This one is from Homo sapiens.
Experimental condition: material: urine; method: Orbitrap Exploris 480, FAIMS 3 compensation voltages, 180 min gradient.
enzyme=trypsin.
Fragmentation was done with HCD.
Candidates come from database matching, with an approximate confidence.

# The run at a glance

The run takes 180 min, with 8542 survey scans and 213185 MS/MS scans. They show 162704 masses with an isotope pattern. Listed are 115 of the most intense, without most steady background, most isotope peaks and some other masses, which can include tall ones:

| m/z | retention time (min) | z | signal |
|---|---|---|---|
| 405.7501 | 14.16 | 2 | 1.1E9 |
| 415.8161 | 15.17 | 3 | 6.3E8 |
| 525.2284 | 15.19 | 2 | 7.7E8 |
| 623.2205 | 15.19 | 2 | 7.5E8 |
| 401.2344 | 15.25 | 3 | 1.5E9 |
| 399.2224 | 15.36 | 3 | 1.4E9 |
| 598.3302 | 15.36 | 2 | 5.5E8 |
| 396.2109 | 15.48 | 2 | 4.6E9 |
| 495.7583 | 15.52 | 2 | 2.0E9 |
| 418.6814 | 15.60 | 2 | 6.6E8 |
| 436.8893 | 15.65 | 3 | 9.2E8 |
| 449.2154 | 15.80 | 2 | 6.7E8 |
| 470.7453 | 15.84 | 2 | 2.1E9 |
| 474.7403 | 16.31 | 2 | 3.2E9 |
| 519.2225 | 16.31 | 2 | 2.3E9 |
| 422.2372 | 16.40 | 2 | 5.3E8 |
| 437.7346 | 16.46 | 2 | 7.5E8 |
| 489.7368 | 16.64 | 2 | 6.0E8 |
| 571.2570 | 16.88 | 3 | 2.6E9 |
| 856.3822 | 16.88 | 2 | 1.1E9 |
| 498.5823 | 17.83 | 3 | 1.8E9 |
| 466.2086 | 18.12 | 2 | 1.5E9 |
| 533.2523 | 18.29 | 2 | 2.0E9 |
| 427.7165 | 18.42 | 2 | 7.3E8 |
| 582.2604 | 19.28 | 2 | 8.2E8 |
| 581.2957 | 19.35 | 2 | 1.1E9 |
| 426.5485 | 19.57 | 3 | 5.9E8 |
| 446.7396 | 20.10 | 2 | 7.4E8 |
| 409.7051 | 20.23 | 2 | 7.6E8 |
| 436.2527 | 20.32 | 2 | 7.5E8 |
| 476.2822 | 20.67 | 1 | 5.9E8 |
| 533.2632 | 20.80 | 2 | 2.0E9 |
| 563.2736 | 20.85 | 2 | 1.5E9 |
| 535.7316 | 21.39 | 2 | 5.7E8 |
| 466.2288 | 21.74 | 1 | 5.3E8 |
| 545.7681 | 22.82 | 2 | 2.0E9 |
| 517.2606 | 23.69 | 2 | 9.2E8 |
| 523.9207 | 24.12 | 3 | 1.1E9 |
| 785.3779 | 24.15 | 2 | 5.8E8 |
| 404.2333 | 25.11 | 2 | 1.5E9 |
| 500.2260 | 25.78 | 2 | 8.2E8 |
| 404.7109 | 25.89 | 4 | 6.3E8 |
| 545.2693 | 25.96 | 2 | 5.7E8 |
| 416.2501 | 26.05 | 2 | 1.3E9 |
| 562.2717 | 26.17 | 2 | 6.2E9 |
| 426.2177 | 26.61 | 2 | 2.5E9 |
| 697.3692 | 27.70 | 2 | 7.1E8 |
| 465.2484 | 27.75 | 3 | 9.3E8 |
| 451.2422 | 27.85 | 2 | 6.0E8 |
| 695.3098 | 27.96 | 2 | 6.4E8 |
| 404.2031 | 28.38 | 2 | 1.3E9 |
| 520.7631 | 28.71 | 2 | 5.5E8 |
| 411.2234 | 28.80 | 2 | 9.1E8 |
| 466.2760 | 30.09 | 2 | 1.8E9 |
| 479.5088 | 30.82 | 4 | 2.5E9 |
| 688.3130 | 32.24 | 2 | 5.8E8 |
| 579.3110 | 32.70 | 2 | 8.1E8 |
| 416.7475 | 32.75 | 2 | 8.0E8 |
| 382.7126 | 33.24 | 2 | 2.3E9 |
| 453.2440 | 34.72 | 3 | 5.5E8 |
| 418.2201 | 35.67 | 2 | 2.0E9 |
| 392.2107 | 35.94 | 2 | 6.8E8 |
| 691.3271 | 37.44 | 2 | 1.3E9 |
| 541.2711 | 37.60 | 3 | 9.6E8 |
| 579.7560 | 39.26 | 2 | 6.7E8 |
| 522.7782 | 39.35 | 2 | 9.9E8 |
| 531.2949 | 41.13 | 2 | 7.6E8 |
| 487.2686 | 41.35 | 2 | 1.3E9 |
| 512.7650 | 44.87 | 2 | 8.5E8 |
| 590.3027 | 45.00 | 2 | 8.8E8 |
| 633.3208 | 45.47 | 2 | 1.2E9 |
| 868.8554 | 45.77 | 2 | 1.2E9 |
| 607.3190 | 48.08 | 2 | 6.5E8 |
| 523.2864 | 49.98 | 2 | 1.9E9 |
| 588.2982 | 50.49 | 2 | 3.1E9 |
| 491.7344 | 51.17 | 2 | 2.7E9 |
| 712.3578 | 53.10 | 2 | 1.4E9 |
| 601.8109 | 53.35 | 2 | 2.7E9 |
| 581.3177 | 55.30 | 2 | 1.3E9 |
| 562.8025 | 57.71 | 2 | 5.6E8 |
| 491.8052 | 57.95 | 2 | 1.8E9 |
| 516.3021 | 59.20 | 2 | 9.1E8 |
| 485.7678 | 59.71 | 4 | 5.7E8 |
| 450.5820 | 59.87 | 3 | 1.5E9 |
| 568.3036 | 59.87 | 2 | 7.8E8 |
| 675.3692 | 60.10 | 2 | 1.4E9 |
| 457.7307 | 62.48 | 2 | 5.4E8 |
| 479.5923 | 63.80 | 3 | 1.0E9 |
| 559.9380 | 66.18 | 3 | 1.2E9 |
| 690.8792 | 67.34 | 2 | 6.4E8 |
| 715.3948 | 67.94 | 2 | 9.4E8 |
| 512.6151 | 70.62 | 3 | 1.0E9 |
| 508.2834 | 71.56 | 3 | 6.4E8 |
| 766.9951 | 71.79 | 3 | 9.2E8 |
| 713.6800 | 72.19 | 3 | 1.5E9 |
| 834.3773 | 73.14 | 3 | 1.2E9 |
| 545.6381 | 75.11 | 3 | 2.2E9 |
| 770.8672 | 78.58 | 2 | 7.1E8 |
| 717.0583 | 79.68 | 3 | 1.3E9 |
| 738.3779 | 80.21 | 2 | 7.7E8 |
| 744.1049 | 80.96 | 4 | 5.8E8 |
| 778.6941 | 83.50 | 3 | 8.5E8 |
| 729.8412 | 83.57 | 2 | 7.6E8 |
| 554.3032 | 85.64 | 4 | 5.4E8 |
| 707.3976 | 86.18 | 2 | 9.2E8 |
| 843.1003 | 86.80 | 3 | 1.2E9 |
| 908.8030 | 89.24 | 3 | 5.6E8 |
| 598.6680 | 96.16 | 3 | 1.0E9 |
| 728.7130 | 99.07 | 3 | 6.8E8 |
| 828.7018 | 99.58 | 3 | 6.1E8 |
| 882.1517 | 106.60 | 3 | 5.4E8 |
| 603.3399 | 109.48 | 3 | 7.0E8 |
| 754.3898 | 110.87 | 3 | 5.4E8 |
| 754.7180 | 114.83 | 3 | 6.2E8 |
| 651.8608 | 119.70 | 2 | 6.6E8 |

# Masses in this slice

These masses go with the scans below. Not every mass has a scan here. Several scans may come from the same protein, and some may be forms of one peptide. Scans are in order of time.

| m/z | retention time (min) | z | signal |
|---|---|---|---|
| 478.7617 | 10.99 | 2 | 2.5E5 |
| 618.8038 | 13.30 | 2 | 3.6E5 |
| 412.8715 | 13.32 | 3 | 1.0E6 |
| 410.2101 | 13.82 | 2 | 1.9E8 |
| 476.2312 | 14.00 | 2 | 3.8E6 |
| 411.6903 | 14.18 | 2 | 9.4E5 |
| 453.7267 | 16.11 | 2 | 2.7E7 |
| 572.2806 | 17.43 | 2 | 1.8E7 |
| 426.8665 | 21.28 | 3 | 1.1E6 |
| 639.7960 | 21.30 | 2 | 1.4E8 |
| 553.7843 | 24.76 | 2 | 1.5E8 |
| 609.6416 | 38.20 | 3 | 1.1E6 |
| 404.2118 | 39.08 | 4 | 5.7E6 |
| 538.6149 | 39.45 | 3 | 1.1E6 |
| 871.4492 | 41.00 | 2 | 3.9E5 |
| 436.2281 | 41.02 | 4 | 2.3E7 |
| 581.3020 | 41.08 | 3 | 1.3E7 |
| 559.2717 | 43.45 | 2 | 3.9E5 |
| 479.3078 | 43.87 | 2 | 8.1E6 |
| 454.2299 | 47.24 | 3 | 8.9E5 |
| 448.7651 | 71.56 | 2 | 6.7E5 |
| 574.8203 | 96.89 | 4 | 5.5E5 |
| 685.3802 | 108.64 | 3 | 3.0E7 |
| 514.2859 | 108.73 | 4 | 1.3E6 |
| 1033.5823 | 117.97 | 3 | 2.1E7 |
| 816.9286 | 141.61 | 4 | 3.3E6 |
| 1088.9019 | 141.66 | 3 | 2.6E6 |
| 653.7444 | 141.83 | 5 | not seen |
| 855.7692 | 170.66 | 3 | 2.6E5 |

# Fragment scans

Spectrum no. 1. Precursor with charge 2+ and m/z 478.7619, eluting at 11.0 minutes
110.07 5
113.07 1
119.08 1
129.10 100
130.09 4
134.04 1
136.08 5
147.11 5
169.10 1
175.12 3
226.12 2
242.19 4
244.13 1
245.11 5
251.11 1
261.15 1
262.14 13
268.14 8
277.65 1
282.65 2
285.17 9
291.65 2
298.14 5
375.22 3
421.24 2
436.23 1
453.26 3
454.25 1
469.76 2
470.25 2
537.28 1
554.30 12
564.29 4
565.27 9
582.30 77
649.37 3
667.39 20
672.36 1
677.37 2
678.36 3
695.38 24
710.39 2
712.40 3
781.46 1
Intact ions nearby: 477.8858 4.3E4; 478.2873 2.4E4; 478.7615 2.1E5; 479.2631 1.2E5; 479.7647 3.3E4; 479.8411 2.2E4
Fragment ions:
* 134.04 = y1 +D
* 262.14 = y2 +K
* 375.22 = y3 +I
* 672.36 = y6 +PAE
* 285.17 = b2 +QR
* 453.26 = b4 +PA
* 582.30 = b5 +E
* 291.65 = b5^2
* 695.38 = b6 +I
* 244.13 = y2-H2O
* 245.11 = y2-NH3
* 268.14 = b2-NH3
* 436.23 = b4-NH3
* 564.29 = b5-H2O
* 565.27 = b5-NH3
* 282.65 = b5-H2O^2
* 677.37 = b6-H2O
* 678.36 = b6-NH3
* 554.30 = a5
* 667.39 = a6
* 469.76 = parent-H2O^2
* 470.25 = parent-NH3^2
* 169.10 = PA internal
* 242.19 = IK internal
* 298.14 = PAE internal
Candidates, best first:
1. QRPAEIKD | almost certain
Source protein: Keratin, type I cytoskeletal 14 (KRT14, P02533) (or a close relative), a common contaminant

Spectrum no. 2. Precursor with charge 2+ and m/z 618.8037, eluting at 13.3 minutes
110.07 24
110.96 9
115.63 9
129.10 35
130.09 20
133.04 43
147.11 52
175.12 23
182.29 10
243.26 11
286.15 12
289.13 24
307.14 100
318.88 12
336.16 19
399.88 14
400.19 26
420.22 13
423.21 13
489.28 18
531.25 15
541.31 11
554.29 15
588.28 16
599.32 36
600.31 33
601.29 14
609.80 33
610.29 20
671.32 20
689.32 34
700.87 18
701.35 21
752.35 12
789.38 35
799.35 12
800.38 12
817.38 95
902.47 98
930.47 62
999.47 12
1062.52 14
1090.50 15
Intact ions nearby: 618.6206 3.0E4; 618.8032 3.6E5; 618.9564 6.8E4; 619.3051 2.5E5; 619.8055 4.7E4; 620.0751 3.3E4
Fragment ions:
* 147.11 = y1 +K
* 307.14 = y2 +C(cam)
* 420.22 = y3 +L
* 554.29 = y10^2
* 286.15 = b2 +ER
* 531.25 = b5 +GST
* 588.28 = b6 +G
* 689.32 = b7 +T
* 817.38 = b8 +Q
* 930.47 = b9 +L
* 1090.50 = b10 +C(cam)
* 129.10 = y1-H2O
* 130.09 = y1-NH3
* 289.13 = y2-H2O
* 789.38 = y7-H2O
* 671.32 = b7-H2O
* 336.16 = b7-H2O^2
* 400.19 = b8-H2O^2
* 902.47 = a9
* 609.80 = parent-H2O^2
* 610.29 = parent-NH3^2
* 133.04 = imm. C(cam)
Candidates, best first:
1. ERGSTGTQLC(cam)K | almost certain
Source protein: Interleukin-18-binding protein (IL18BP, O95998)

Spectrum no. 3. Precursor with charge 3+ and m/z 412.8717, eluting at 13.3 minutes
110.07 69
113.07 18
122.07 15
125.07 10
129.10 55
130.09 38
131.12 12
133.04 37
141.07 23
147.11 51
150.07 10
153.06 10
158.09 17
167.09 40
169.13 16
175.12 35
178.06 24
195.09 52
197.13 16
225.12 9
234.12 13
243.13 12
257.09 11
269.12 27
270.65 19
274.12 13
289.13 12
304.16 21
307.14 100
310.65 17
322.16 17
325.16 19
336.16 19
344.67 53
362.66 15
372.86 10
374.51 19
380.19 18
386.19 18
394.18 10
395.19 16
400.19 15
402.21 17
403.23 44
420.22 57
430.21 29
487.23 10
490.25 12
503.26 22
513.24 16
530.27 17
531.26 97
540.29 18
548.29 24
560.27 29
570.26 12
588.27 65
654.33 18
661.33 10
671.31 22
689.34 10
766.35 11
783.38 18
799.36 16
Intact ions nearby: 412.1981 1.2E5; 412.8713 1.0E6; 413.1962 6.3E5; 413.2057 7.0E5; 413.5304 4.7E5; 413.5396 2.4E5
The same neutral mass as scan 2, at another charge and at about the same time. The peaks in common include that scan's b6, y1, y2 and y3.
Fragment ions:
* 147.11 = y1 +K
* 307.14 = y2 +C(cam)
* 420.22 = y3 +L
* 548.29 = y4 +Q
* 430.21 = b4
* 588.27 = b6 +TG
* 129.10 = y1-H2O
* 130.09 = y1-NH3
* 289.13 = y2-H2O
* 344.67 = y6-H2O^2
* 269.12 = b2-NH3
* 325.16 = b3-H2O
* 513.24 = b5-H2O
* 570.26 = b6-H2O
* 671.31 = b7-H2O
* 336.16 = b7-H2O^2
* 799.36 = b8-H2O
* 400.19 = b8-H2O^2
* 402.21 = a4
* 560.27 = a6
* 274.12 = LC(cam) internal
* 133.04 = imm. C(cam)
Candidates, best first:
1. ERGSTGTQLC(cam)K | almost certain
Source protein: Interleukin-18-binding protein (IL18BP, O95998)

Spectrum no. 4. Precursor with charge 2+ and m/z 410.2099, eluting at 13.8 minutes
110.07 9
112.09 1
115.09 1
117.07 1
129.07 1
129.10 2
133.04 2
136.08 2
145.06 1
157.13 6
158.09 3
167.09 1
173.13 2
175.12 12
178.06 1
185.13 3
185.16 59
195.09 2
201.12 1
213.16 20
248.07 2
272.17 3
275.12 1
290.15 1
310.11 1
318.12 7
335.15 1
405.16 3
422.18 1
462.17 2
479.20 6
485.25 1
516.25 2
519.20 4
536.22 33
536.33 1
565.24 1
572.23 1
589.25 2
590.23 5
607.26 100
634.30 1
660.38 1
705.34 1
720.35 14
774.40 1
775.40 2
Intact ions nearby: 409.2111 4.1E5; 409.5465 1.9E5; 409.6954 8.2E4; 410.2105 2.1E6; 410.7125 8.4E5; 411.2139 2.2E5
Fragment ions:
* 175.12 = y1 +R
* 335.15 = y2 +C(cam)
* 422.18 = y3 +S
* 479.20 = y4 +G
* 536.22 = y5 +G
* 607.26 = y6 +A
* 720.35 = y7 +L
* 213.16 = b2 +VL
* 158.09 = y1-NH3
* 318.12 = y2-NH3
* 405.16 = y3-NH3
* 462.17 = y4-NH3
* 519.20 = y5-NH3
* 589.25 = y6-H2O
* 590.23 = y6-NH3
* 185.16 = a2
* 117.07 = GS-CO internal
* 129.07 = AG internal
* 145.06 = GS internal
* 157.13 = LA-CO internal
* 185.13 = LA internal
* 248.07 = SC(cam) internal
* 112.09 = imm. R-NH3
* 133.04 = imm. C(cam)
Candidates, best first:
1. VLAGGSC(cam)R | almost certain
Source protein: Keratin, type I cytoskeletal 14 (KRT14, P02533) (or a close relative), a common contaminant

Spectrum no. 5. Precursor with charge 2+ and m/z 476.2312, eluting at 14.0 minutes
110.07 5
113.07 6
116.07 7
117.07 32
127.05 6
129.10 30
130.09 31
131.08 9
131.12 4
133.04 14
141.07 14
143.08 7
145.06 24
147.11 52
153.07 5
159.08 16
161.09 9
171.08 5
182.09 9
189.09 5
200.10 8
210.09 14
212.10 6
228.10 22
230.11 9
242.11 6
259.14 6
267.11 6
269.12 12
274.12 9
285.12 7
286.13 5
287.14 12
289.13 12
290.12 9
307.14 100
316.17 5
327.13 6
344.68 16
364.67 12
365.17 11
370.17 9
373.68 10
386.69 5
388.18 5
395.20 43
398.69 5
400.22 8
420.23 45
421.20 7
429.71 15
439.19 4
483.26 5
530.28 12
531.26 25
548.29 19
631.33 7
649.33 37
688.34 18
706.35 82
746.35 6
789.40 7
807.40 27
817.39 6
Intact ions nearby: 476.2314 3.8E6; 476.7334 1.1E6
Compared with scan 2, this peptide measures about 285.15 Da lighter. The peaks in common include that scan's y1, y2 and y3.
Fragment ions:
* 147.11 = y1 +K
* 307.14 = y2 +C(cam)
* 420.23 = y3 +L
* 548.29 = y4 +Q
* 649.33 = y5 +T
* 706.35 = y6 +G
* 807.40 = y7 +T
* 145.06 = b2 +GS
* 129.10 = y1-H2O
* 130.09 = y1-NH3
* 289.13 = y2-H2O
* 290.12 = y2-NH3
* 530.28 = y4-H2O
* 531.26 = y4-NH3
* 631.33 = y5-H2O
* 316.17 = y5-H2O^2
* 688.34 = y6-H2O
* 344.68 = y6-H2O^2
* 789.40 = y7-H2O
* 395.20 = y7-H2O^2
* 127.05 = b2-H2O
* 228.10 = b3-H2O
* 285.12 = b4-H2O
* 117.07 = a2
* 131.08 = TG-CO internal
* 141.07 = TG-H2O internal
* 159.08 = TG internal
* 161.09 = ST-CO internal
* 171.08 = ST-H2O internal
* 189.09 = ST internal
* 212.10 = TQ-H2O internal
* 230.11 = TQ internal
* 269.12 = GTQ-H2O internal
* 274.12 = LC(cam) internal
* 287.14 = GTQ internal
* 388.18 = TGTQ internal
* 400.22 = GTQL internal
* 133.04 = imm. C(cam)
Candidates, best first:
1. GSTGTQLC(cam)K | almost certain
Source protein: Interleukin-18-binding protein (IL18BP, O95998)

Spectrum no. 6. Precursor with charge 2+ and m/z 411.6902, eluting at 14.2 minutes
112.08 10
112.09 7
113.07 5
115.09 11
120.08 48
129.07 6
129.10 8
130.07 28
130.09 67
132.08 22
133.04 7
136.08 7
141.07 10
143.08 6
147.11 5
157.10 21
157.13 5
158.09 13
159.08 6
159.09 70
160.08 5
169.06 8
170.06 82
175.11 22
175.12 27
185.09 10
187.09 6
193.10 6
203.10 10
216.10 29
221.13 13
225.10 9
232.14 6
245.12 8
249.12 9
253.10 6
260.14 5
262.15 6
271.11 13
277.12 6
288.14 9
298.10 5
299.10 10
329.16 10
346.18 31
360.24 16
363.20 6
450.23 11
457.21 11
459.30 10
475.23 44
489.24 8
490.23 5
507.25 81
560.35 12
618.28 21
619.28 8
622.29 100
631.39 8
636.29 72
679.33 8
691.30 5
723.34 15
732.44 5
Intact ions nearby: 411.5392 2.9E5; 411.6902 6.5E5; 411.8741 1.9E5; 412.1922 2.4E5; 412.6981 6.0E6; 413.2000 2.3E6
Fragment ions:
* 175.12 = y1 +R
* 262.15 = y2 +S
* 363.20 = y3 +T
* 450.23 = y4 +S
* 507.25 = y5 +G
* 636.29 = y6 +E
* 158.09 = y1-NH3
* 245.12 = y2-NH3
* 489.24 = y5-H2O
* 490.23 = y5-NH3
* 618.28 = y6-H2O
* 619.28 = y6-NH3
* 288.14 = a2
* 112.09 = imm. R-NH3
* 159.09 = imm. W
Candidates, best first:
1. WEGSTSR | almost certain
Source protein: Interleukin-18-binding protein (IL18BP, O95998)

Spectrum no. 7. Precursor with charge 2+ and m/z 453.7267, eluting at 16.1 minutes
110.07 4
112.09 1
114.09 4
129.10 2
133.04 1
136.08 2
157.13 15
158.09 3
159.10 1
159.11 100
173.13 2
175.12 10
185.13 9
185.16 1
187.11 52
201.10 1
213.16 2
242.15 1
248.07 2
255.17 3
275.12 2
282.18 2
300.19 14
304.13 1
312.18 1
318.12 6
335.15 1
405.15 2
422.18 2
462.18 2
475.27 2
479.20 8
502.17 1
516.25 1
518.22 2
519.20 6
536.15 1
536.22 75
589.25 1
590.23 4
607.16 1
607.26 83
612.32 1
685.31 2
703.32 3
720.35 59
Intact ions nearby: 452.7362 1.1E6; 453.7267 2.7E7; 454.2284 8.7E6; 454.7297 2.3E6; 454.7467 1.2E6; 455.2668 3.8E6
Relative to scan 4, the neutral mass is about 87.03 Da heavier. The peaks in common include scan 4's y1, y2, y3, y4, y5, y6 and y7. Shifted by that mass: scan 4's b2 to 300.19 (b3 here).
Fragment ions:
* 175.12 = y1 +R
* 335.15 = y2 +C(cam)
* 422.18 = y3 +S
* 479.20 = y4 +G
* 536.22 = y5 +G
* 607.26 = y6 +A
* 304.13 = y6^2
* 720.35 = y7 +L
* 187.11 = b2 +SV
* 300.19 = b3 +L
* 158.09 = y1-NH3
* 318.12 = y2-NH3
* 405.15 = y3-NH3
* 462.18 = y4-NH3
* 518.22 = y5-H2O
* 519.20 = y5-NH3
* 589.25 = y6-H2O
* 590.23 = y6-NH3
* 703.32 = y7-NH3
* 282.18 = b3-H2O
* 159.11 = a2
* 157.13 = LA-CO internal
* 185.13 = LA internal
* 185.16 = VL-CO internal
* 213.16 = VL internal
* 242.15 = LAG internal
* 248.07 = SC(cam) internal
* 112.09 = imm. R-NH3
* 133.04 = imm. C(cam)
Candidates, best first:
1. SVLAGGSC(cam)R | almost certain
Source protein: Keratin, type I cytoskeletal 14 (KRT14, P02533) (or a close relative), a common contaminant

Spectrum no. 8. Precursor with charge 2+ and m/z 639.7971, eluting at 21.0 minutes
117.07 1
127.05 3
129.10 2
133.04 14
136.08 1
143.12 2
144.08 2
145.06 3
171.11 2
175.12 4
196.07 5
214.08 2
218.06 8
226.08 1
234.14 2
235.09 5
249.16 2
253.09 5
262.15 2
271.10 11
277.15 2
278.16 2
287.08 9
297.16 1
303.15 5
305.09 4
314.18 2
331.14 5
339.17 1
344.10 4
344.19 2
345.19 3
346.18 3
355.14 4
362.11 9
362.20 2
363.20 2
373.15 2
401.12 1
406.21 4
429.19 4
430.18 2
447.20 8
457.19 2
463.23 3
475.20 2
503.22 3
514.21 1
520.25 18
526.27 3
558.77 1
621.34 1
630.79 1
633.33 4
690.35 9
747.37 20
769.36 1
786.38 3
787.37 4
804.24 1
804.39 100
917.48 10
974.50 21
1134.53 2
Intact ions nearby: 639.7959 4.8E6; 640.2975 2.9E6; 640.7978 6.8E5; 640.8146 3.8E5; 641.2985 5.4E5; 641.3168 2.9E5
Fragment ions:
* 175.12 = y1 +R
* 262.15 = y2 +S
* 463.23 = y5 +GGS
* 520.25 = y6 +G
* 633.33 = y7 +I
* 690.35 = y8 +G
* 747.37 = y9 +G
* 804.39 = y10 +G
* 917.48 = y11 +I
* 974.50 = y12 +G
* 1134.53 = y13 +C(cam)
* 145.06 = b2 +GS
* 305.09 = b3 +C(cam)
* 362.11 = b4 +G
* 475.20 = b5 +I
* 503.22 = y6-NH3
* 786.38 = y10-H2O
* 787.37 = y10-NH3
* 558.77 = y13-H2O^2
* 127.05 = b2-H2O
* 287.08 = b3-H2O
* 344.10 = b4-H2O
* 457.19 = b5-H2O
* 514.21 = b6-H2O
* 117.07 = a2
* 447.20 = a5
* 630.79 = parent-H2O^2
* 143.12 = GI-CO internal
* 171.11 = GI internal
* 218.06 = C(cam)G internal
* 331.14 = C(cam)GI internal
* 133.04 = imm. C(cam)
Candidates, best first:
1. GSC(cam)GIGGGIGGGSSR | almost certain
Source protein: Keratin, type I cytoskeletal 14 (KRT14, P02533) (or a close relative), a common contaminant

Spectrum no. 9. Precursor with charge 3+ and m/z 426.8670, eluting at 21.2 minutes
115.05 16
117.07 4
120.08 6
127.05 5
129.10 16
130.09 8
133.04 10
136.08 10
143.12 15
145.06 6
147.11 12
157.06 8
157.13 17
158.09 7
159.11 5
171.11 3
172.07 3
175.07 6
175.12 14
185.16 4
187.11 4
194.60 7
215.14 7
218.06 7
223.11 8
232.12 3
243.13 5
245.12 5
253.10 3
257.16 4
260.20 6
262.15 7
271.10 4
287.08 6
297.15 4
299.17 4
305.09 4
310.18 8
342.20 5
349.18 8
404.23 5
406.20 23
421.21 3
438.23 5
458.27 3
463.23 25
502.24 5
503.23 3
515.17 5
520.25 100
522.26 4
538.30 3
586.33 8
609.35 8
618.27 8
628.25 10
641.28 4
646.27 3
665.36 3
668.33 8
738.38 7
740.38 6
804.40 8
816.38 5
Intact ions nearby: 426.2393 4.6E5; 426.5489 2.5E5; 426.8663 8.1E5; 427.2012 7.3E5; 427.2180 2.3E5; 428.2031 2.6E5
Same neutral mass as scan 8, at another charge and at about the same time. Shared peaks include that scan's b2, b3, y1, y2, y5, y6 and y10.
Fragment ions:
* 175.12 = y1 +R
* 262.15 = y2 +S
* 349.18 = y3 +S
* 406.20 = y4 +G
* 463.23 = y5 +G
* 232.12 = y5^2
* 520.25 = y6 +G
* 804.40 = y10
* 145.06 = b2 +GS
* 305.09 = b3 +C(cam)
* 646.27 = b8
* 158.09 = y1-NH3
* 245.12 = y2-NH3
* 194.60 = y4-H2O^2
* 223.11 = y5-H2O^2
* 502.24 = y6-H2O
* 503.23 = y6-NH3
* 127.05 = b2-H2O
* 287.08 = b3-H2O
* 628.25 = b8-H2O
* 117.07 = a2
* 618.27 = a8
* 115.05 = GG internal
* 143.12 = GI-CO internal
* 157.06 = SS-H2O internal
* 171.11 = GI internal
* 172.07 = GGG internal
* 175.07 = SS internal
* 218.06 = C(cam)G internal
* 133.04 = imm. C(cam)
Candidates, best first:
1. GSC(cam)GIGGGIGGGSSR | almost certain
Source protein: Keratin, type I cytoskeletal 14 (KRT14, P02533) (or a close relative), a common contaminant

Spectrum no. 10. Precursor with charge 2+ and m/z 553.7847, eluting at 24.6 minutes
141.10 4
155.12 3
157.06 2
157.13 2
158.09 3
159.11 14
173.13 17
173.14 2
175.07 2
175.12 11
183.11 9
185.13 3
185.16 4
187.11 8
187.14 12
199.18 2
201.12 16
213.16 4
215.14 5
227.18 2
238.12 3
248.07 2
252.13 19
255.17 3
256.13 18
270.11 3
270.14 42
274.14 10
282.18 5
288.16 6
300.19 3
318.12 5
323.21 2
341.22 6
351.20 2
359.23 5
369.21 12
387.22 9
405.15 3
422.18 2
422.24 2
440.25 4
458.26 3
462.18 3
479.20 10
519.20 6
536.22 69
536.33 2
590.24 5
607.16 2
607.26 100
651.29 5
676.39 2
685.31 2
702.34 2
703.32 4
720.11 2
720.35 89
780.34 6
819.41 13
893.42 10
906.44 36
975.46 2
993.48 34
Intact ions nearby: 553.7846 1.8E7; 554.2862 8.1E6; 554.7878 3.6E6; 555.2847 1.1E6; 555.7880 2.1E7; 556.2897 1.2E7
Relative to scan 7, this peptide measures about 200.12 Da heavier. Recurring here: scan 7's y1, y3, y4, y5, y6 and y7. Shifted by that mass: that scan's b2 to 387.22 (b4 here).
Fragment ions:
* 175.12 = y1 +R
* 422.18 = y3 +SC(cam)
* 479.20 = y4 +G
* 536.22 = y5 +G
* 607.26 = y6 +A
* 720.35 = y7 +L
* 819.41 = y8 +V
* 906.44 = y9 +S
* 993.48 = y10 +S
* 201.12 = b2 +IS
* 288.16 = b3 +S
* 387.22 = b4 +V
* 158.09 = y1-NH3
* 318.12 = y2-NH3
* 405.15 = y3-NH3
* 462.18 = y4-NH3
* 519.20 = y5-NH3
* 590.24 = y6-NH3
* 703.32 = y7-NH3
* 975.46 = y10-H2O
* 183.11 = b2-H2O
* 270.14 = b3-H2O
* 369.21 = b4-H2O
* 173.13 = a2
* 157.06 = SS-H2O internal
* 157.13 = LA-CO internal
* 159.11 = SV-CO internal
* 175.07 = SS internal
* 185.13 = LA internal
* 185.16 = VL-CO internal
* 187.11 = SV internal
* 213.16 = VL internal
* 248.07 = SC(cam) internal
* 256.13 = SSV-H2O internal
* 274.14 = SSV internal
* 282.18 = SVL-H2O internal
* 300.19 = SVL internal
* 341.22 = VLAG internal
Candidates, best first:
1. ISSVLAGGSC(cam)R | almost certain
Source protein: Keratin, type I cytoskeletal 14 (KRT14, P02533) (or a close relative), a common contaminant

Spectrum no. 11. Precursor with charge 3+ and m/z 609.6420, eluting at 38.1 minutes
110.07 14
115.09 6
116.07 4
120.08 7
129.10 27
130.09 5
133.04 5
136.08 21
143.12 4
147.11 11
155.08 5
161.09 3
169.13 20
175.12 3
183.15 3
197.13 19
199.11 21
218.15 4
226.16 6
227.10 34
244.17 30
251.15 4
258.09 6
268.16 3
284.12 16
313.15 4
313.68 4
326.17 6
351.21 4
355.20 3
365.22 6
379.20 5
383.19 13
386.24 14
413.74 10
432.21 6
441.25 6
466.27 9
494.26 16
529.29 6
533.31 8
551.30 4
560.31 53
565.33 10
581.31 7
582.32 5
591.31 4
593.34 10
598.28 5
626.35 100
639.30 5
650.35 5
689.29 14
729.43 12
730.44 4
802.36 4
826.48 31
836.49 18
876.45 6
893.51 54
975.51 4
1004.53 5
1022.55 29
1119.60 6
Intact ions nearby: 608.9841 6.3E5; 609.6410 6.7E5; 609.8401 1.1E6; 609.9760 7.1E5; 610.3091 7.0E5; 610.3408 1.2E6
Fragment ions:
* 147.11 = y1 +K
* 218.15 = y2 +A
* 386.24 = y4 +PA
* 533.31 = y5 +F
* 729.43 = y7 +PV
* 365.22 = y7^2
* 826.48 = y8 +P
* 413.74 = y8^2
* 432.21 = b4
* 689.29 = b6 +PC(cam)
* 129.10 = y1-H2O
* 130.09 = y1-NH3
* 639.30 = b12-NH3^2
* 161.09 = a2
* 120.08 = imm. F
* 133.04 = imm. C(cam)
Candidates, best first:
1. STKDPC(cam)PSQPPVFPAAK | almost certain
Source protein: Interleukin-18-binding protein (IL18BP, O95998)
Another precursor seems to contribute: VPEGPIPPSTPK, charge 2, m/z 609.84; its peaks: b2 197.13, y2 244.17, b3 326.17, b4 383.19, y6 626.35, y8 836.49, y9 893.51, y10 1022.55, y11 1119.60

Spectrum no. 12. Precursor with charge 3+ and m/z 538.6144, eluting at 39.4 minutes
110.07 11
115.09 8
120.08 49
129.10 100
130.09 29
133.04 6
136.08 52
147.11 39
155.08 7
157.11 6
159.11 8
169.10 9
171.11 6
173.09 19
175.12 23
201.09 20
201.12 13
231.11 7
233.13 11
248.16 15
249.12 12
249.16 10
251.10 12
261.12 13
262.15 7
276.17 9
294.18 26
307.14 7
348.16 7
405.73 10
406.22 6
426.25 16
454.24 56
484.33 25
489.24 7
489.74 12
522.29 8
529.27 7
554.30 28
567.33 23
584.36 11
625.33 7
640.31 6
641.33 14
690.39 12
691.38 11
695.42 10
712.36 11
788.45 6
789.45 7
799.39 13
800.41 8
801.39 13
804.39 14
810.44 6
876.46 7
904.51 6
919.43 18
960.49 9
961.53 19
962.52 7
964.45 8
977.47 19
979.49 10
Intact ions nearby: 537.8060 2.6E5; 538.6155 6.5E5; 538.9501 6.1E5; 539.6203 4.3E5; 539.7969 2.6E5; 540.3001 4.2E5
Fragment ions:
* 147.11 = y1 +K
* 294.18 = y2 +F
* 554.30 = y4 +PY
* 641.33 = y5 +S
* 804.39 = y6 +Y
* 919.43 = y7 +D
* 454.24 = b4
* 567.33 = b5 +I
* 695.42 = b6 +K
* 810.44 = b7 +D
* 405.73 = b7^2
* 129.10 = y1-H2O
* 130.09 = y1-NH3
* 276.17 = y2-H2O
* 426.25 = a4
* 348.16 = YSP internal
* 120.08 = imm. F
* 136.08 = imm. Y
Candidates, best first:
1. RPAEIKDYSPYFK | almost certain
Source protein: Keratin, type I cytoskeletal 14 (KRT14, P02533) (or a close relative), a common contaminant

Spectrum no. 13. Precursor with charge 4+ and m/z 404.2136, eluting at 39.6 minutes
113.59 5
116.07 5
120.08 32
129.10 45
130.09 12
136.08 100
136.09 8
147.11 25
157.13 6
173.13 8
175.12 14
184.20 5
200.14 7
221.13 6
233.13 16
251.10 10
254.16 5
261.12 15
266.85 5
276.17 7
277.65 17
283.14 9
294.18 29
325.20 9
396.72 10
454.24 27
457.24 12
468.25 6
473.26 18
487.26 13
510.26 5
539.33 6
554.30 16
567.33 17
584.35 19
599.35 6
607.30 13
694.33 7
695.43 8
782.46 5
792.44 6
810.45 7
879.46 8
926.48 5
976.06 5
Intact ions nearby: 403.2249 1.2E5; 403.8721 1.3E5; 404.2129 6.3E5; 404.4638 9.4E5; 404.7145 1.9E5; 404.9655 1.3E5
Same neutral mass as scan 12, in a different charge state and at about the same time. Recurring here: that scan's b4, b5, b6, b7, y1, y2 and y4.
Fragment ions:
* 147.11 = y1 +K
* 294.18 = y2 +F
* 457.24 = y3 +Y
* 554.30 = y4 +P
* 277.65 = y4^2
* 254.16 = b2 +RP
* 325.20 = b3 +A
* 454.24 = b4 +E
* 567.33 = b5 +I
* 695.43 = b6 +K
* 810.45 = b7 +D
* 487.26 = b8^2 +Y
* 129.10 = y1-H2O
* 130.09 = y1-NH3
* 276.17 = y2-H2O
* 792.44 = b7-H2O
* 396.72 = b7-H2O^2
* 539.33 = a5
* 233.13 = PY-CO internal
* 251.10 = YS internal
* 261.12 = PY internal
* 120.08 = imm. F
* 136.08 = imm. Y
Candidates, best first:
1. RPAEIKDYSPYFK | almost certain
Source protein: Keratin, type I cytoskeletal 14 (KRT14, P02533) (or a close relative), a common contaminant

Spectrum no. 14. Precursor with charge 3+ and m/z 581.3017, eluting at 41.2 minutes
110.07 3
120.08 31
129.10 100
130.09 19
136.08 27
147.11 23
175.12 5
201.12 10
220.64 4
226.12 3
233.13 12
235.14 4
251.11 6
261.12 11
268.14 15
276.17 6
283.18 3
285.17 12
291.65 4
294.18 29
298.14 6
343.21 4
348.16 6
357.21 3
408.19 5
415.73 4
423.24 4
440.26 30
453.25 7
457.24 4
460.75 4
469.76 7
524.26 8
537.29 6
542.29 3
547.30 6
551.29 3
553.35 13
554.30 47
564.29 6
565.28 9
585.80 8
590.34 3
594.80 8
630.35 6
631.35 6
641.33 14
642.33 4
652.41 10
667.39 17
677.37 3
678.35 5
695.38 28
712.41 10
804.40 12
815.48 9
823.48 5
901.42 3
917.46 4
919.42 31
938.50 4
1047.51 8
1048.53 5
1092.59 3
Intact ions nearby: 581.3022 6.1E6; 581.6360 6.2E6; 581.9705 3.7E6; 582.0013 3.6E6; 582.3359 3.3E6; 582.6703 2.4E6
Compared with scan 13, this peptide measures about 128.06 Da heavier. Recurring here: scan 13's y1, y2, y3 and y4. Moved by the same mass, divided by the ion's charge: that scan's b3 to 453.25 (b4 here), b5 to 695.38 (b6 here), b6 to 823.48 (b7 here), b7 to 938.50 (b8 here), b8^2 to 551.29 (b9^2 here).
Fragment ions:
* 147.11 = y1 +K
* 294.18 = y2 +F
* 457.24 = y3 +Y
* 554.30 = y4 +P
* 641.33 = y5 +S
* 804.40 = y6 +Y
* 919.42 = y7 +D
* 1047.51 = y8 +K
* 524.26 = y8^2
* 285.17 = b2 +QR
* 453.25 = b4 +PA
* 291.65 = b5^2 +E
* 695.38 = b6 +I
* 823.48 = b7 +K
* 938.50 = b8 +D
* 469.76 = b8^2
* 551.29 = b9^2 +Y
* 594.80 = b10^2 +S
* 129.10 = y1-H2O
* 130.09 = y1-NH3
* 276.17 = y2-H2O
* 901.42 = y7-H2O
* 268.14 = b2-NH3
* 564.29 = b5-H2O
* 565.28 = b5-NH3
* 677.37 = b6-H2O
* 678.35 = b6-NH3
* 460.75 = b8-H2O^2
* 542.29 = b9-H2O^2
* 585.80 = b10-H2O^2
* 667.39 = a6
* 233.13 = PY-CO internal
* 251.11 = YS internal
* 261.12 = PY internal
* 298.14 = PAE internal
* 348.16 = YSP internal
* 357.21 = IKD internal
* 408.19 = PYF internal
* 120.08 = imm. F
* 136.08 = imm. Y
Candidates, best first:
1. QRPAEIKDYSPYFK | almost certain
Source protein: Keratin, type I cytoskeletal 14 (KRT14, P02533) (or a close relative), a common contaminant
Another precursor seems to contribute: EVAKHPPAVYVLPPAR, charge 3, m/z 582.00; its peaks: y1 175.12, y3 343.21, y4 440.26, y5 553.35, y6 652.41, y7 815.48

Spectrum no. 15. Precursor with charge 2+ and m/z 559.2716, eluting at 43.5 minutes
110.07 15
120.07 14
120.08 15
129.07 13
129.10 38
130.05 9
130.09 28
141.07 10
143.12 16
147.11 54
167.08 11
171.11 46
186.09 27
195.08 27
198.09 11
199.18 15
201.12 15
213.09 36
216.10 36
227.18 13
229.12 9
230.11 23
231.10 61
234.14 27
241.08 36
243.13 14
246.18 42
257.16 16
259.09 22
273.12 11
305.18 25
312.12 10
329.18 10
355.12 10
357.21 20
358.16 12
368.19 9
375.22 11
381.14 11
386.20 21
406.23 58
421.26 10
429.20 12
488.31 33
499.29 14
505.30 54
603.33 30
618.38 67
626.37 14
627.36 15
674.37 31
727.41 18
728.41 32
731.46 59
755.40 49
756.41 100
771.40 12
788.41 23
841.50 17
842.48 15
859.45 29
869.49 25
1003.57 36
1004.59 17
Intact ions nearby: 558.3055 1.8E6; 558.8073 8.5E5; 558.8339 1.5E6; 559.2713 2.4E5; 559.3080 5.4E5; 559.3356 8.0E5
Fragment ions:
* 147.11 = y1 +K
* 246.18 = y2 +V
* 375.22 = y3 +E
* 488.31 = y4 +L
* 603.33 = y5 +D
* 674.37 = y6 +A
* 788.41 = y7 +N
* 859.45 = y8 +A
* 259.09 = b2 +EE
* 129.10 = y1-H2O
* 130.09 = y1-NH3
* 357.21 = y3-H2O
* 241.08 = b2-H2O
* 312.12 = b3-H2O
* 231.10 = a2
* 358.16 = DLE internal
* 429.20 = ADLE internal
Candidates, best first:
1. EEANADLEVK | almost certain
Source protein: Keratin, type I cytoskeletal 14 (KRT14, P02533) (or a close relative), a common contaminant

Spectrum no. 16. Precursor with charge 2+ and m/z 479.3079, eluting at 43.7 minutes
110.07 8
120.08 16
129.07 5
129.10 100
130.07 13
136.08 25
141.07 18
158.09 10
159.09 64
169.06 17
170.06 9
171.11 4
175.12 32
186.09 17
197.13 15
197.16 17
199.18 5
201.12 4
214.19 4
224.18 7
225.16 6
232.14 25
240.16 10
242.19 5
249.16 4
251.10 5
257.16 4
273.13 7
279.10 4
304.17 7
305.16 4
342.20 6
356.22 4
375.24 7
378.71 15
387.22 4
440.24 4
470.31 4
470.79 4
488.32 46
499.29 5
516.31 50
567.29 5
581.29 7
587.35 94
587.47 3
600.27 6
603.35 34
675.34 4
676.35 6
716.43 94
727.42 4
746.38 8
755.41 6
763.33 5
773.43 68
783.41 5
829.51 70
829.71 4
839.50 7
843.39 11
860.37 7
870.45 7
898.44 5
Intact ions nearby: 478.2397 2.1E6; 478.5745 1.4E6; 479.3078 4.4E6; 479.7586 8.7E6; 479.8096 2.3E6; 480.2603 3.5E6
Fragment ions:
* 175.12 = y1 +R
* 516.31 = y4 +LEV
* 603.35 = y5 +S
* 716.43 = y6 +L
* 829.51 = y7 +L
* 242.19 = b2 +KL
* 158.09 = y1-NH3
* 257.16 = y2-NH3
* 499.29 = y4-NH3
* 224.18 = b2-H2O
* 225.16 = b2-NH3
* 214.19 = a2
* 470.31 = parent-H2O^2
* 470.79 = parent-NH3^2
* 342.20 = LEV internal
Candidates, best first:
1. KLLSLEVR | almost certain
Source protein: Tubulin polyglutamylase TTLL5 (TTLL5, Q6EMB2)

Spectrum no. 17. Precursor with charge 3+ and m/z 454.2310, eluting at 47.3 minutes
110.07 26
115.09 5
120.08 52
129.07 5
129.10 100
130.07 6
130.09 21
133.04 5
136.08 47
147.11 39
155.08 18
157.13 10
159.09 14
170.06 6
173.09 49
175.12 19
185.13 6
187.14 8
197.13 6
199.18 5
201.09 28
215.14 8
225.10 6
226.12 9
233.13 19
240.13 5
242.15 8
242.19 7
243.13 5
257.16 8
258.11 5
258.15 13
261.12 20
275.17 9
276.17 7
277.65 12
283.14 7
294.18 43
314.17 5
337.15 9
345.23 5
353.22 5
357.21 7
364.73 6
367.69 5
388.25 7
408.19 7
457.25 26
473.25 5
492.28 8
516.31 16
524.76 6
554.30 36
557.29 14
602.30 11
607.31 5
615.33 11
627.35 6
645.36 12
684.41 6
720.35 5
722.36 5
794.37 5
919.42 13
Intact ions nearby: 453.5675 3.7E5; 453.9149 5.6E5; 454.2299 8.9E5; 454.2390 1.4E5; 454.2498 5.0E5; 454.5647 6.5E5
Against scan 12, the neutral mass is about 253.15 Da lighter. Shared peaks include scan 12's y1, y2, y4 and y7. Moved by the same mass: scan 12's b4 to 201.09 (b2 here), b5 to 314.17 (b3 here), b7 to 557.29 (b5 here).
Fragment ions:
* 147.11 = y1 +K
* 294.18 = y2 +F
* 457.25 = y3 +Y
* 554.30 = y4 +P
* 277.65 = y4^2
* 919.42 = y7 +DYS
* 201.09 = b2 +AE
* 314.17 = b3 +I
* 557.29 = b5 +KD
* 720.35 = b6 +Y
* 129.10 = y1-H2O
* 130.09 = y1-NH3
* 276.17 = y2-H2O
* 173.09 = a2
* 215.14 = EI-CO internal
* 233.13 = PY-CO internal
* 242.19 = IK internal
* 243.13 = EI internal
* 261.12 = PY internal
* 357.21 = IKD internal
* 408.19 = PYF internal
* 120.08 = imm. F
* 136.08 = imm. Y
Candidates, best first:
1. AEIKDYSPYFK | almost certain
Source protein: Keratin, type I cytoskeletal 14 (KRT14, P02533) (or a close relative), a common contaminant

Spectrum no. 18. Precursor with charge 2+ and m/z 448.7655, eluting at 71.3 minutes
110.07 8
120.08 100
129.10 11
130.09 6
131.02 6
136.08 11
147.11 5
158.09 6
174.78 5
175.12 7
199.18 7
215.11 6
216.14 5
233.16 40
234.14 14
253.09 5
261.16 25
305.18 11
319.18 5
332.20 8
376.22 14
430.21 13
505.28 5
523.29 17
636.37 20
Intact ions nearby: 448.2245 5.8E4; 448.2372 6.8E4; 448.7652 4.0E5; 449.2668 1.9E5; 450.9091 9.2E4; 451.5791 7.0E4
Fragment ions:
* 147.11 = y1 +K
* 523.29 = y4 +VYN
* 261.16 = b2 +FI
* 636.37 = b5 +IVY
* 129.10 = y1-H2O
* 130.09 = y1-NH3
* 505.28 = y4-H2O
* 233.16 = a2
* 376.22 = IVY internal
* 120.08 = imm. F
* 136.08 = imm. Y
Candidates, best first:
1. FIIVYNK | highly likely
Source protein: Tubulin polyglutamylase TTLL5 (TTLL5, Q6EMB2)

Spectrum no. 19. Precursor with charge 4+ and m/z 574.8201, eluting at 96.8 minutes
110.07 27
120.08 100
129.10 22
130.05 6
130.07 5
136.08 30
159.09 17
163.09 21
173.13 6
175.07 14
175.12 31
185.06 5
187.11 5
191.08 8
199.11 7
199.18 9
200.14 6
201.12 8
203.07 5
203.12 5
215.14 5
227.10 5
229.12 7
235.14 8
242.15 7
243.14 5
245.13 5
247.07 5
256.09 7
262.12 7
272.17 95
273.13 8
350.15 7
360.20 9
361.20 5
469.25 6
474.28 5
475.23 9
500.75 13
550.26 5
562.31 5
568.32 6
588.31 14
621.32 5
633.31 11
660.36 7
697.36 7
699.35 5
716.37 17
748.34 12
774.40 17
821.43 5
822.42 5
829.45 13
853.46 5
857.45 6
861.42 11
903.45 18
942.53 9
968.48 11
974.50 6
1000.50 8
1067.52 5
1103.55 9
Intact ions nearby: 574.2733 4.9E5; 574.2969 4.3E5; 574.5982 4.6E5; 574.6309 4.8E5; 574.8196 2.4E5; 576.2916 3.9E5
Fragment ions:
* 175.12 = y1 +R
* 360.20 = y3 +NA
* 475.23 = y4 +D
* 588.31 = y5 +I
* 716.37 = y6 +Q
* 829.45 = y7 +L
* 942.53 = y8 +L
* 699.35 = y6-NH3
* 562.31 = b11-H2O^2
Candidates, best first:
1. NKILTATVDNANVLLQIDNAR | highly likely
Source protein: Keratin, type I cytoskeletal 14 (KRT14, P02533) (or a close relative), a common contaminant

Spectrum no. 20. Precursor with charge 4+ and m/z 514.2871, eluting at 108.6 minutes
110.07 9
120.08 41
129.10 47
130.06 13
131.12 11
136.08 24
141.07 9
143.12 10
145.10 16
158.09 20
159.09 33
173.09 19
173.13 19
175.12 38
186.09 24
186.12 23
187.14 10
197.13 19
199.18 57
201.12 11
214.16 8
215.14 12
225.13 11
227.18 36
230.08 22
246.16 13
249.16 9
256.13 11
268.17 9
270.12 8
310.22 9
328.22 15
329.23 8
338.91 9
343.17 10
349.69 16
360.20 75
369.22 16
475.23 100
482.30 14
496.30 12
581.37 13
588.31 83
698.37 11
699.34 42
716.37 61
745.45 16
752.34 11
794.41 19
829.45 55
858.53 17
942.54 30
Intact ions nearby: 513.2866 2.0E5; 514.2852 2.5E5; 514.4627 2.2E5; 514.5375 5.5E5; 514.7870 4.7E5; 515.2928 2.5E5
Relative to scan 19, this peptide measures about 242.13 Da lighter. The peaks in common include scan 19's y1, y3, y4, y5, y6, y7 and y8.
Fragment ions:
* 175.12 = y1 +R
* 246.16 = y2 +A
* 360.20 = y3 +N
* 475.23 = y4 +D
* 588.31 = y5 +I
* 716.37 = y6 +Q
* 829.45 = y7 +L
* 942.54 = y8 +L
* 227.18 = b2 +IL
* 328.22 = b3 +T
* 158.09 = y1-NH3
* 343.17 = y3-NH3
* 699.34 = y6-NH3
* 349.69 = y6-H2O^2
* 310.22 = b3-H2O
* 482.30 = b5-H2O
* 581.37 = b6-H2O
* 199.18 = a2
* 145.10 = TA-CO internal
* 173.09 = TA internal
* 173.13 = TV-CO internal
* 186.09 = NA internal
* 187.14 = LT-CO internal
* 197.13 = LT-H2O internal
* 201.12 = TV internal
* 215.14 = LT internal
* 230.08 = DN internal
Candidates, best first:
1. ILTATVDNANVLLQIDNAR | almost certain
Source protein: Keratin, type I cytoskeletal 14 (KRT14, P02533) (or a close relative), a common contaminant

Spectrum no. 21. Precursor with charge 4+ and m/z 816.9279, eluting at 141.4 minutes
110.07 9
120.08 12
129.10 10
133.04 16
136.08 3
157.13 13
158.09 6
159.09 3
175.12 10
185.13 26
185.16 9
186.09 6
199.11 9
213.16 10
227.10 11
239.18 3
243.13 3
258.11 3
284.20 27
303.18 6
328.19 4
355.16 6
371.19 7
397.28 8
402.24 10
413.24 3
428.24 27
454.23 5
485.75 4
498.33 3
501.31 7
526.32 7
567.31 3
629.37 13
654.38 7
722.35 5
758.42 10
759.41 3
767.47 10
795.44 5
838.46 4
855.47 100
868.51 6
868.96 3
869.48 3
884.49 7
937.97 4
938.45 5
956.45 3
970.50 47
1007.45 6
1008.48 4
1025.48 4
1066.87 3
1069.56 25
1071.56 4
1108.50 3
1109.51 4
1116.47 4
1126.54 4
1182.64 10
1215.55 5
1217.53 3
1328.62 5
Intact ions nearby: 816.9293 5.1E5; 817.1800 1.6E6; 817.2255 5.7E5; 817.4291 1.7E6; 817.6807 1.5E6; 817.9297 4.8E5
Fragment ions:
* 175.12 = y1 +R
* 303.18 = y2 +Q
* 402.24 = y3 +V
* 501.31 = y4 +V
* 629.37 = y5 +Q
* 758.42 = y6 +E
* 855.47 = y7 +P
* 428.24 = y7^2
* 970.50 = y8 +D
* 485.75 = y8^2
* 1069.56 = y9 +V
* 1182.64 = y10 +L
* 185.13 = b2 +AL
* 284.20 = b3 +V
* 397.28 = b4 +L
* 526.32 = b5 +E
* 654.38 = b6 +Q
* 767.47 = b7 +L
* 868.51 = b8 +T
* 795.44 = b15^2
* 868.96 = b16^2 +F
* 158.09 = y1-NH3
* 371.19 = y6-NH3^2
* 157.13 = a2
* 498.33 = a5
* 185.16 = LV-CO internal
* 199.11 = TP internal
* 213.16 = LV internal
* 227.10 = PE internal
* 243.13 = LE internal
* 258.11 = EQ internal
* 328.19 = LVD internal
* 355.16 = PEQ internal
* 454.23 = PEQV internal
* 110.07 = imm. H
* 120.08 = imm. F
* 133.04 = imm. C(cam)
Candidates, best first:
1. ALVLEQLTPALHSTN(deam)FSC(cam)VLVDPEQVVQR | highly likely
Source protein: Interleukin-18-binding protein (IL18BP, O95998)

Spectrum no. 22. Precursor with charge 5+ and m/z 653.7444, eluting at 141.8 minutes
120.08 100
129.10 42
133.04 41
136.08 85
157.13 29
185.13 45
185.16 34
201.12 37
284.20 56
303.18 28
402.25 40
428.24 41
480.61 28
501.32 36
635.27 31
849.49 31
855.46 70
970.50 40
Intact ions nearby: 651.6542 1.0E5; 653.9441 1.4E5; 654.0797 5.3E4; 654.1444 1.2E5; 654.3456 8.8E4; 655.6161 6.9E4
The same neutral mass as scan 21, at another charge and at about the same time. Shared peaks include that scan's b2, b3, y2, y3, y4, y7, y7^2 and y8.
Fragment ions:
* 303.18 = y2 +QR
* 402.25 = y3 +V
* 501.32 = y4 +V
* 855.46 = y7 +PEQ
* 428.24 = y7^2
* 970.50 = y8 +D
* 185.13 = b2 +AL
* 284.20 = b3 +V
* 157.13 = a2
* 120.08 = imm. F
* 133.04 = imm. C(cam)
Candidates, best first:
1. ALVLEQLTPALHSTN(deam)FSC(cam)VLVDPEQVVQR | more likely than not
2. ALVLEQ(deam)LTPALHSTNFSC(cam)VLVDPEQVVQR | less likely
Source protein: Interleukin-18-binding protein (IL18BP, O95998)

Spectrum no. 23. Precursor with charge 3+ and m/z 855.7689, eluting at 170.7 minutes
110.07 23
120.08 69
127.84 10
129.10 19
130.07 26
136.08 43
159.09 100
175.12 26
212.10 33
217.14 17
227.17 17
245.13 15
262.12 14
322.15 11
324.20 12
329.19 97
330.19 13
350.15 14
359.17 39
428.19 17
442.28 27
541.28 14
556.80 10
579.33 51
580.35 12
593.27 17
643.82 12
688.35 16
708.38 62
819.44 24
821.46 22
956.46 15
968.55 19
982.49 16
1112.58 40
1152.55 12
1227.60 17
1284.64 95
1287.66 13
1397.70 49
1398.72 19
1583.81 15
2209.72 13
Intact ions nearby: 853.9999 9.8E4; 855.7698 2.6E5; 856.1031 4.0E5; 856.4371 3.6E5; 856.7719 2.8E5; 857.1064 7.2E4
Fragment ions:
* 175.12 = y1 +R
* 329.19 = y3 +PG
* 442.28 = y4 +L
* 579.33 = y5 +H
* 708.38 = y6 +E
* 821.46 = y7 +I
* 968.55 = y8 +F
* 1112.58 = y10 +GS
* 556.80 = y10^2
* 1227.60 = y11 +N(deam)
* 1284.64 = y12 +G
* 1397.70 = y13 +L
* 1583.81 = y14 +W
* 245.13 = b2 +FP
* 359.17 = b3 +N
* 593.27 = b5 +FS
* 819.44 = b7 +IL
* 982.49 = b8 +Y
* 1152.55 = y20-NH3^2
* 688.35 = b6-H2O
* 217.14 = a2
* 212.10 = PN internal
* 227.17 = IL internal
* 262.12 = NF internal
* 322.15 = YW-CO internal
* 350.15 = YW internal
* 110.07 = imm. H
* 120.08 = imm. F
* 136.08 = imm. Y
* 159.09 = imm. W
Candidates, best first:
1. FPNFSILYWLGN(deam)GSFIEHLPGR | almost certain
Source protein: Interleukin-18-binding protein (IL18BP, O95998)

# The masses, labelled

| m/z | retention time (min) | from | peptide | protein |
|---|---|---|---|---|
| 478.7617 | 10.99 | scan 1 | QRPAEIKD | KRT14 (or a close relative), a contaminant |
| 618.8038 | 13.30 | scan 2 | ERGSTGTQLC(cam)K | IL18BP |
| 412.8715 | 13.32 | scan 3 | ERGSTGTQLC(cam)K | IL18BP |
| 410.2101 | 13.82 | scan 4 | VLAGGSC(cam)R | KRT14 (or a close relative), a contaminant |
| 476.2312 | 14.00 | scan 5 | GSTGTQLC(cam)K | IL18BP |
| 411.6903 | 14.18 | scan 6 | WEGSTSR | IL18BP |
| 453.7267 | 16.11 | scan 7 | SVLAGGSC(cam)R | KRT14 (or a close relative), a contaminant |
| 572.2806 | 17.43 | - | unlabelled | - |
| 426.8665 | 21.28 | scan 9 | GSC(cam)GIGGGIGGGSSR | KRT14 (or a close relative), a contaminant |
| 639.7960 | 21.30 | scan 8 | GSC(cam)GIGGGIGGGSSR | KRT14 (or a close relative), a contaminant |
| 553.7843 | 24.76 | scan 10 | ISSVLAGGSC(cam)R | KRT14 (or a close relative), a contaminant |
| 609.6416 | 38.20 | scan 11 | STKDPC(cam)PSQPPVFPAAK | IL18BP |
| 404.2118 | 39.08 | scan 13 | RPAEIKDYSPYFK | KRT14 (or a close relative), a contaminant |
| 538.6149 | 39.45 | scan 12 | RPAEIKDYSPYFK | KRT14 (or a close relative), a contaminant |
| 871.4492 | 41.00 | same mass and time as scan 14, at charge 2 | QRPAEIKDYSPYFK | KRT14 (or a close relative), a contaminant |
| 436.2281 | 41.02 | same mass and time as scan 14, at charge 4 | QRPAEIKDYSPYFK | KRT14 (or a close relative), a contaminant |
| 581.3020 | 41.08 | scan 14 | QRPAEIKDYSPYFK | KRT14 (or a close relative), a contaminant |
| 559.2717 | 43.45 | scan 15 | EEANADLEVK | KRT14 (or a close relative), a contaminant |
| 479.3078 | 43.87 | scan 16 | KLLSLEVR | TTLL5 |
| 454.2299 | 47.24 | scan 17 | AEIKDYSPYFK | KRT14 (or a close relative), a contaminant |
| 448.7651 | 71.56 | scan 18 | FIIVYNK | TTLL5 |
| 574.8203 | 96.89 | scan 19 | NKILTATVDNANVLLQIDNAR | KRT14 (or a close relative), a contaminant |
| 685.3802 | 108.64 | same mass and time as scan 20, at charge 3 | ILTATVDNANVLLQIDNAR | KRT14 (or a close relative), a contaminant |
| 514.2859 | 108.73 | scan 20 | ILTATVDNANVLLQIDNAR | KRT14 (or a close relative), a contaminant |
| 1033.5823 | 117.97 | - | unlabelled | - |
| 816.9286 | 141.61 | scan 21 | ALVLEQLTPALHSTN(deam)FSC(cam)VLVDPEQVVQR | IL18BP |
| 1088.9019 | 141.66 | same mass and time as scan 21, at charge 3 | ALVLEQLTPALHSTN(deam)FSC(cam)VLVDPEQVVQR | IL18BP |
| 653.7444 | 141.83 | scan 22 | ALVLEQLTPALHSTN(deam)FSC(cam)VLVDPEQVVQR (uncertain) | IL18BP |
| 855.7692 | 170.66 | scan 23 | FPNFSILYWLGN(deam)GSFIEHLPGR | IL18BP |

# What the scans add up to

- Scans 1, 4, 7, 8, 9, 10, 12, 13, 14, 15, 17, 19 and 20: 11 peptides of Keratin, type I cytoskeletal 14 (KRT14, P02533), a common contaminant. These scans cover residues 16-41, 137-146, 154-167 and 174-194 of its 472 residues. 5 of the peptides could also come from a close relative.
- Scans 2, 3, 5, 6, 11, 21, 22 and 23: 6 peptides of Interleukin-18-binding protein (IL18BP, O95998). These scans cover residues 46-62, 92-113 and 115-161 of its 194 residues.
- Scans 16 and 18: 2 peptides of Tubulin polyglutamylase TTLL5 (TTLL5, Q6EMB2). These scans cover residues 545-552 and 755-761 of its 1281 residues.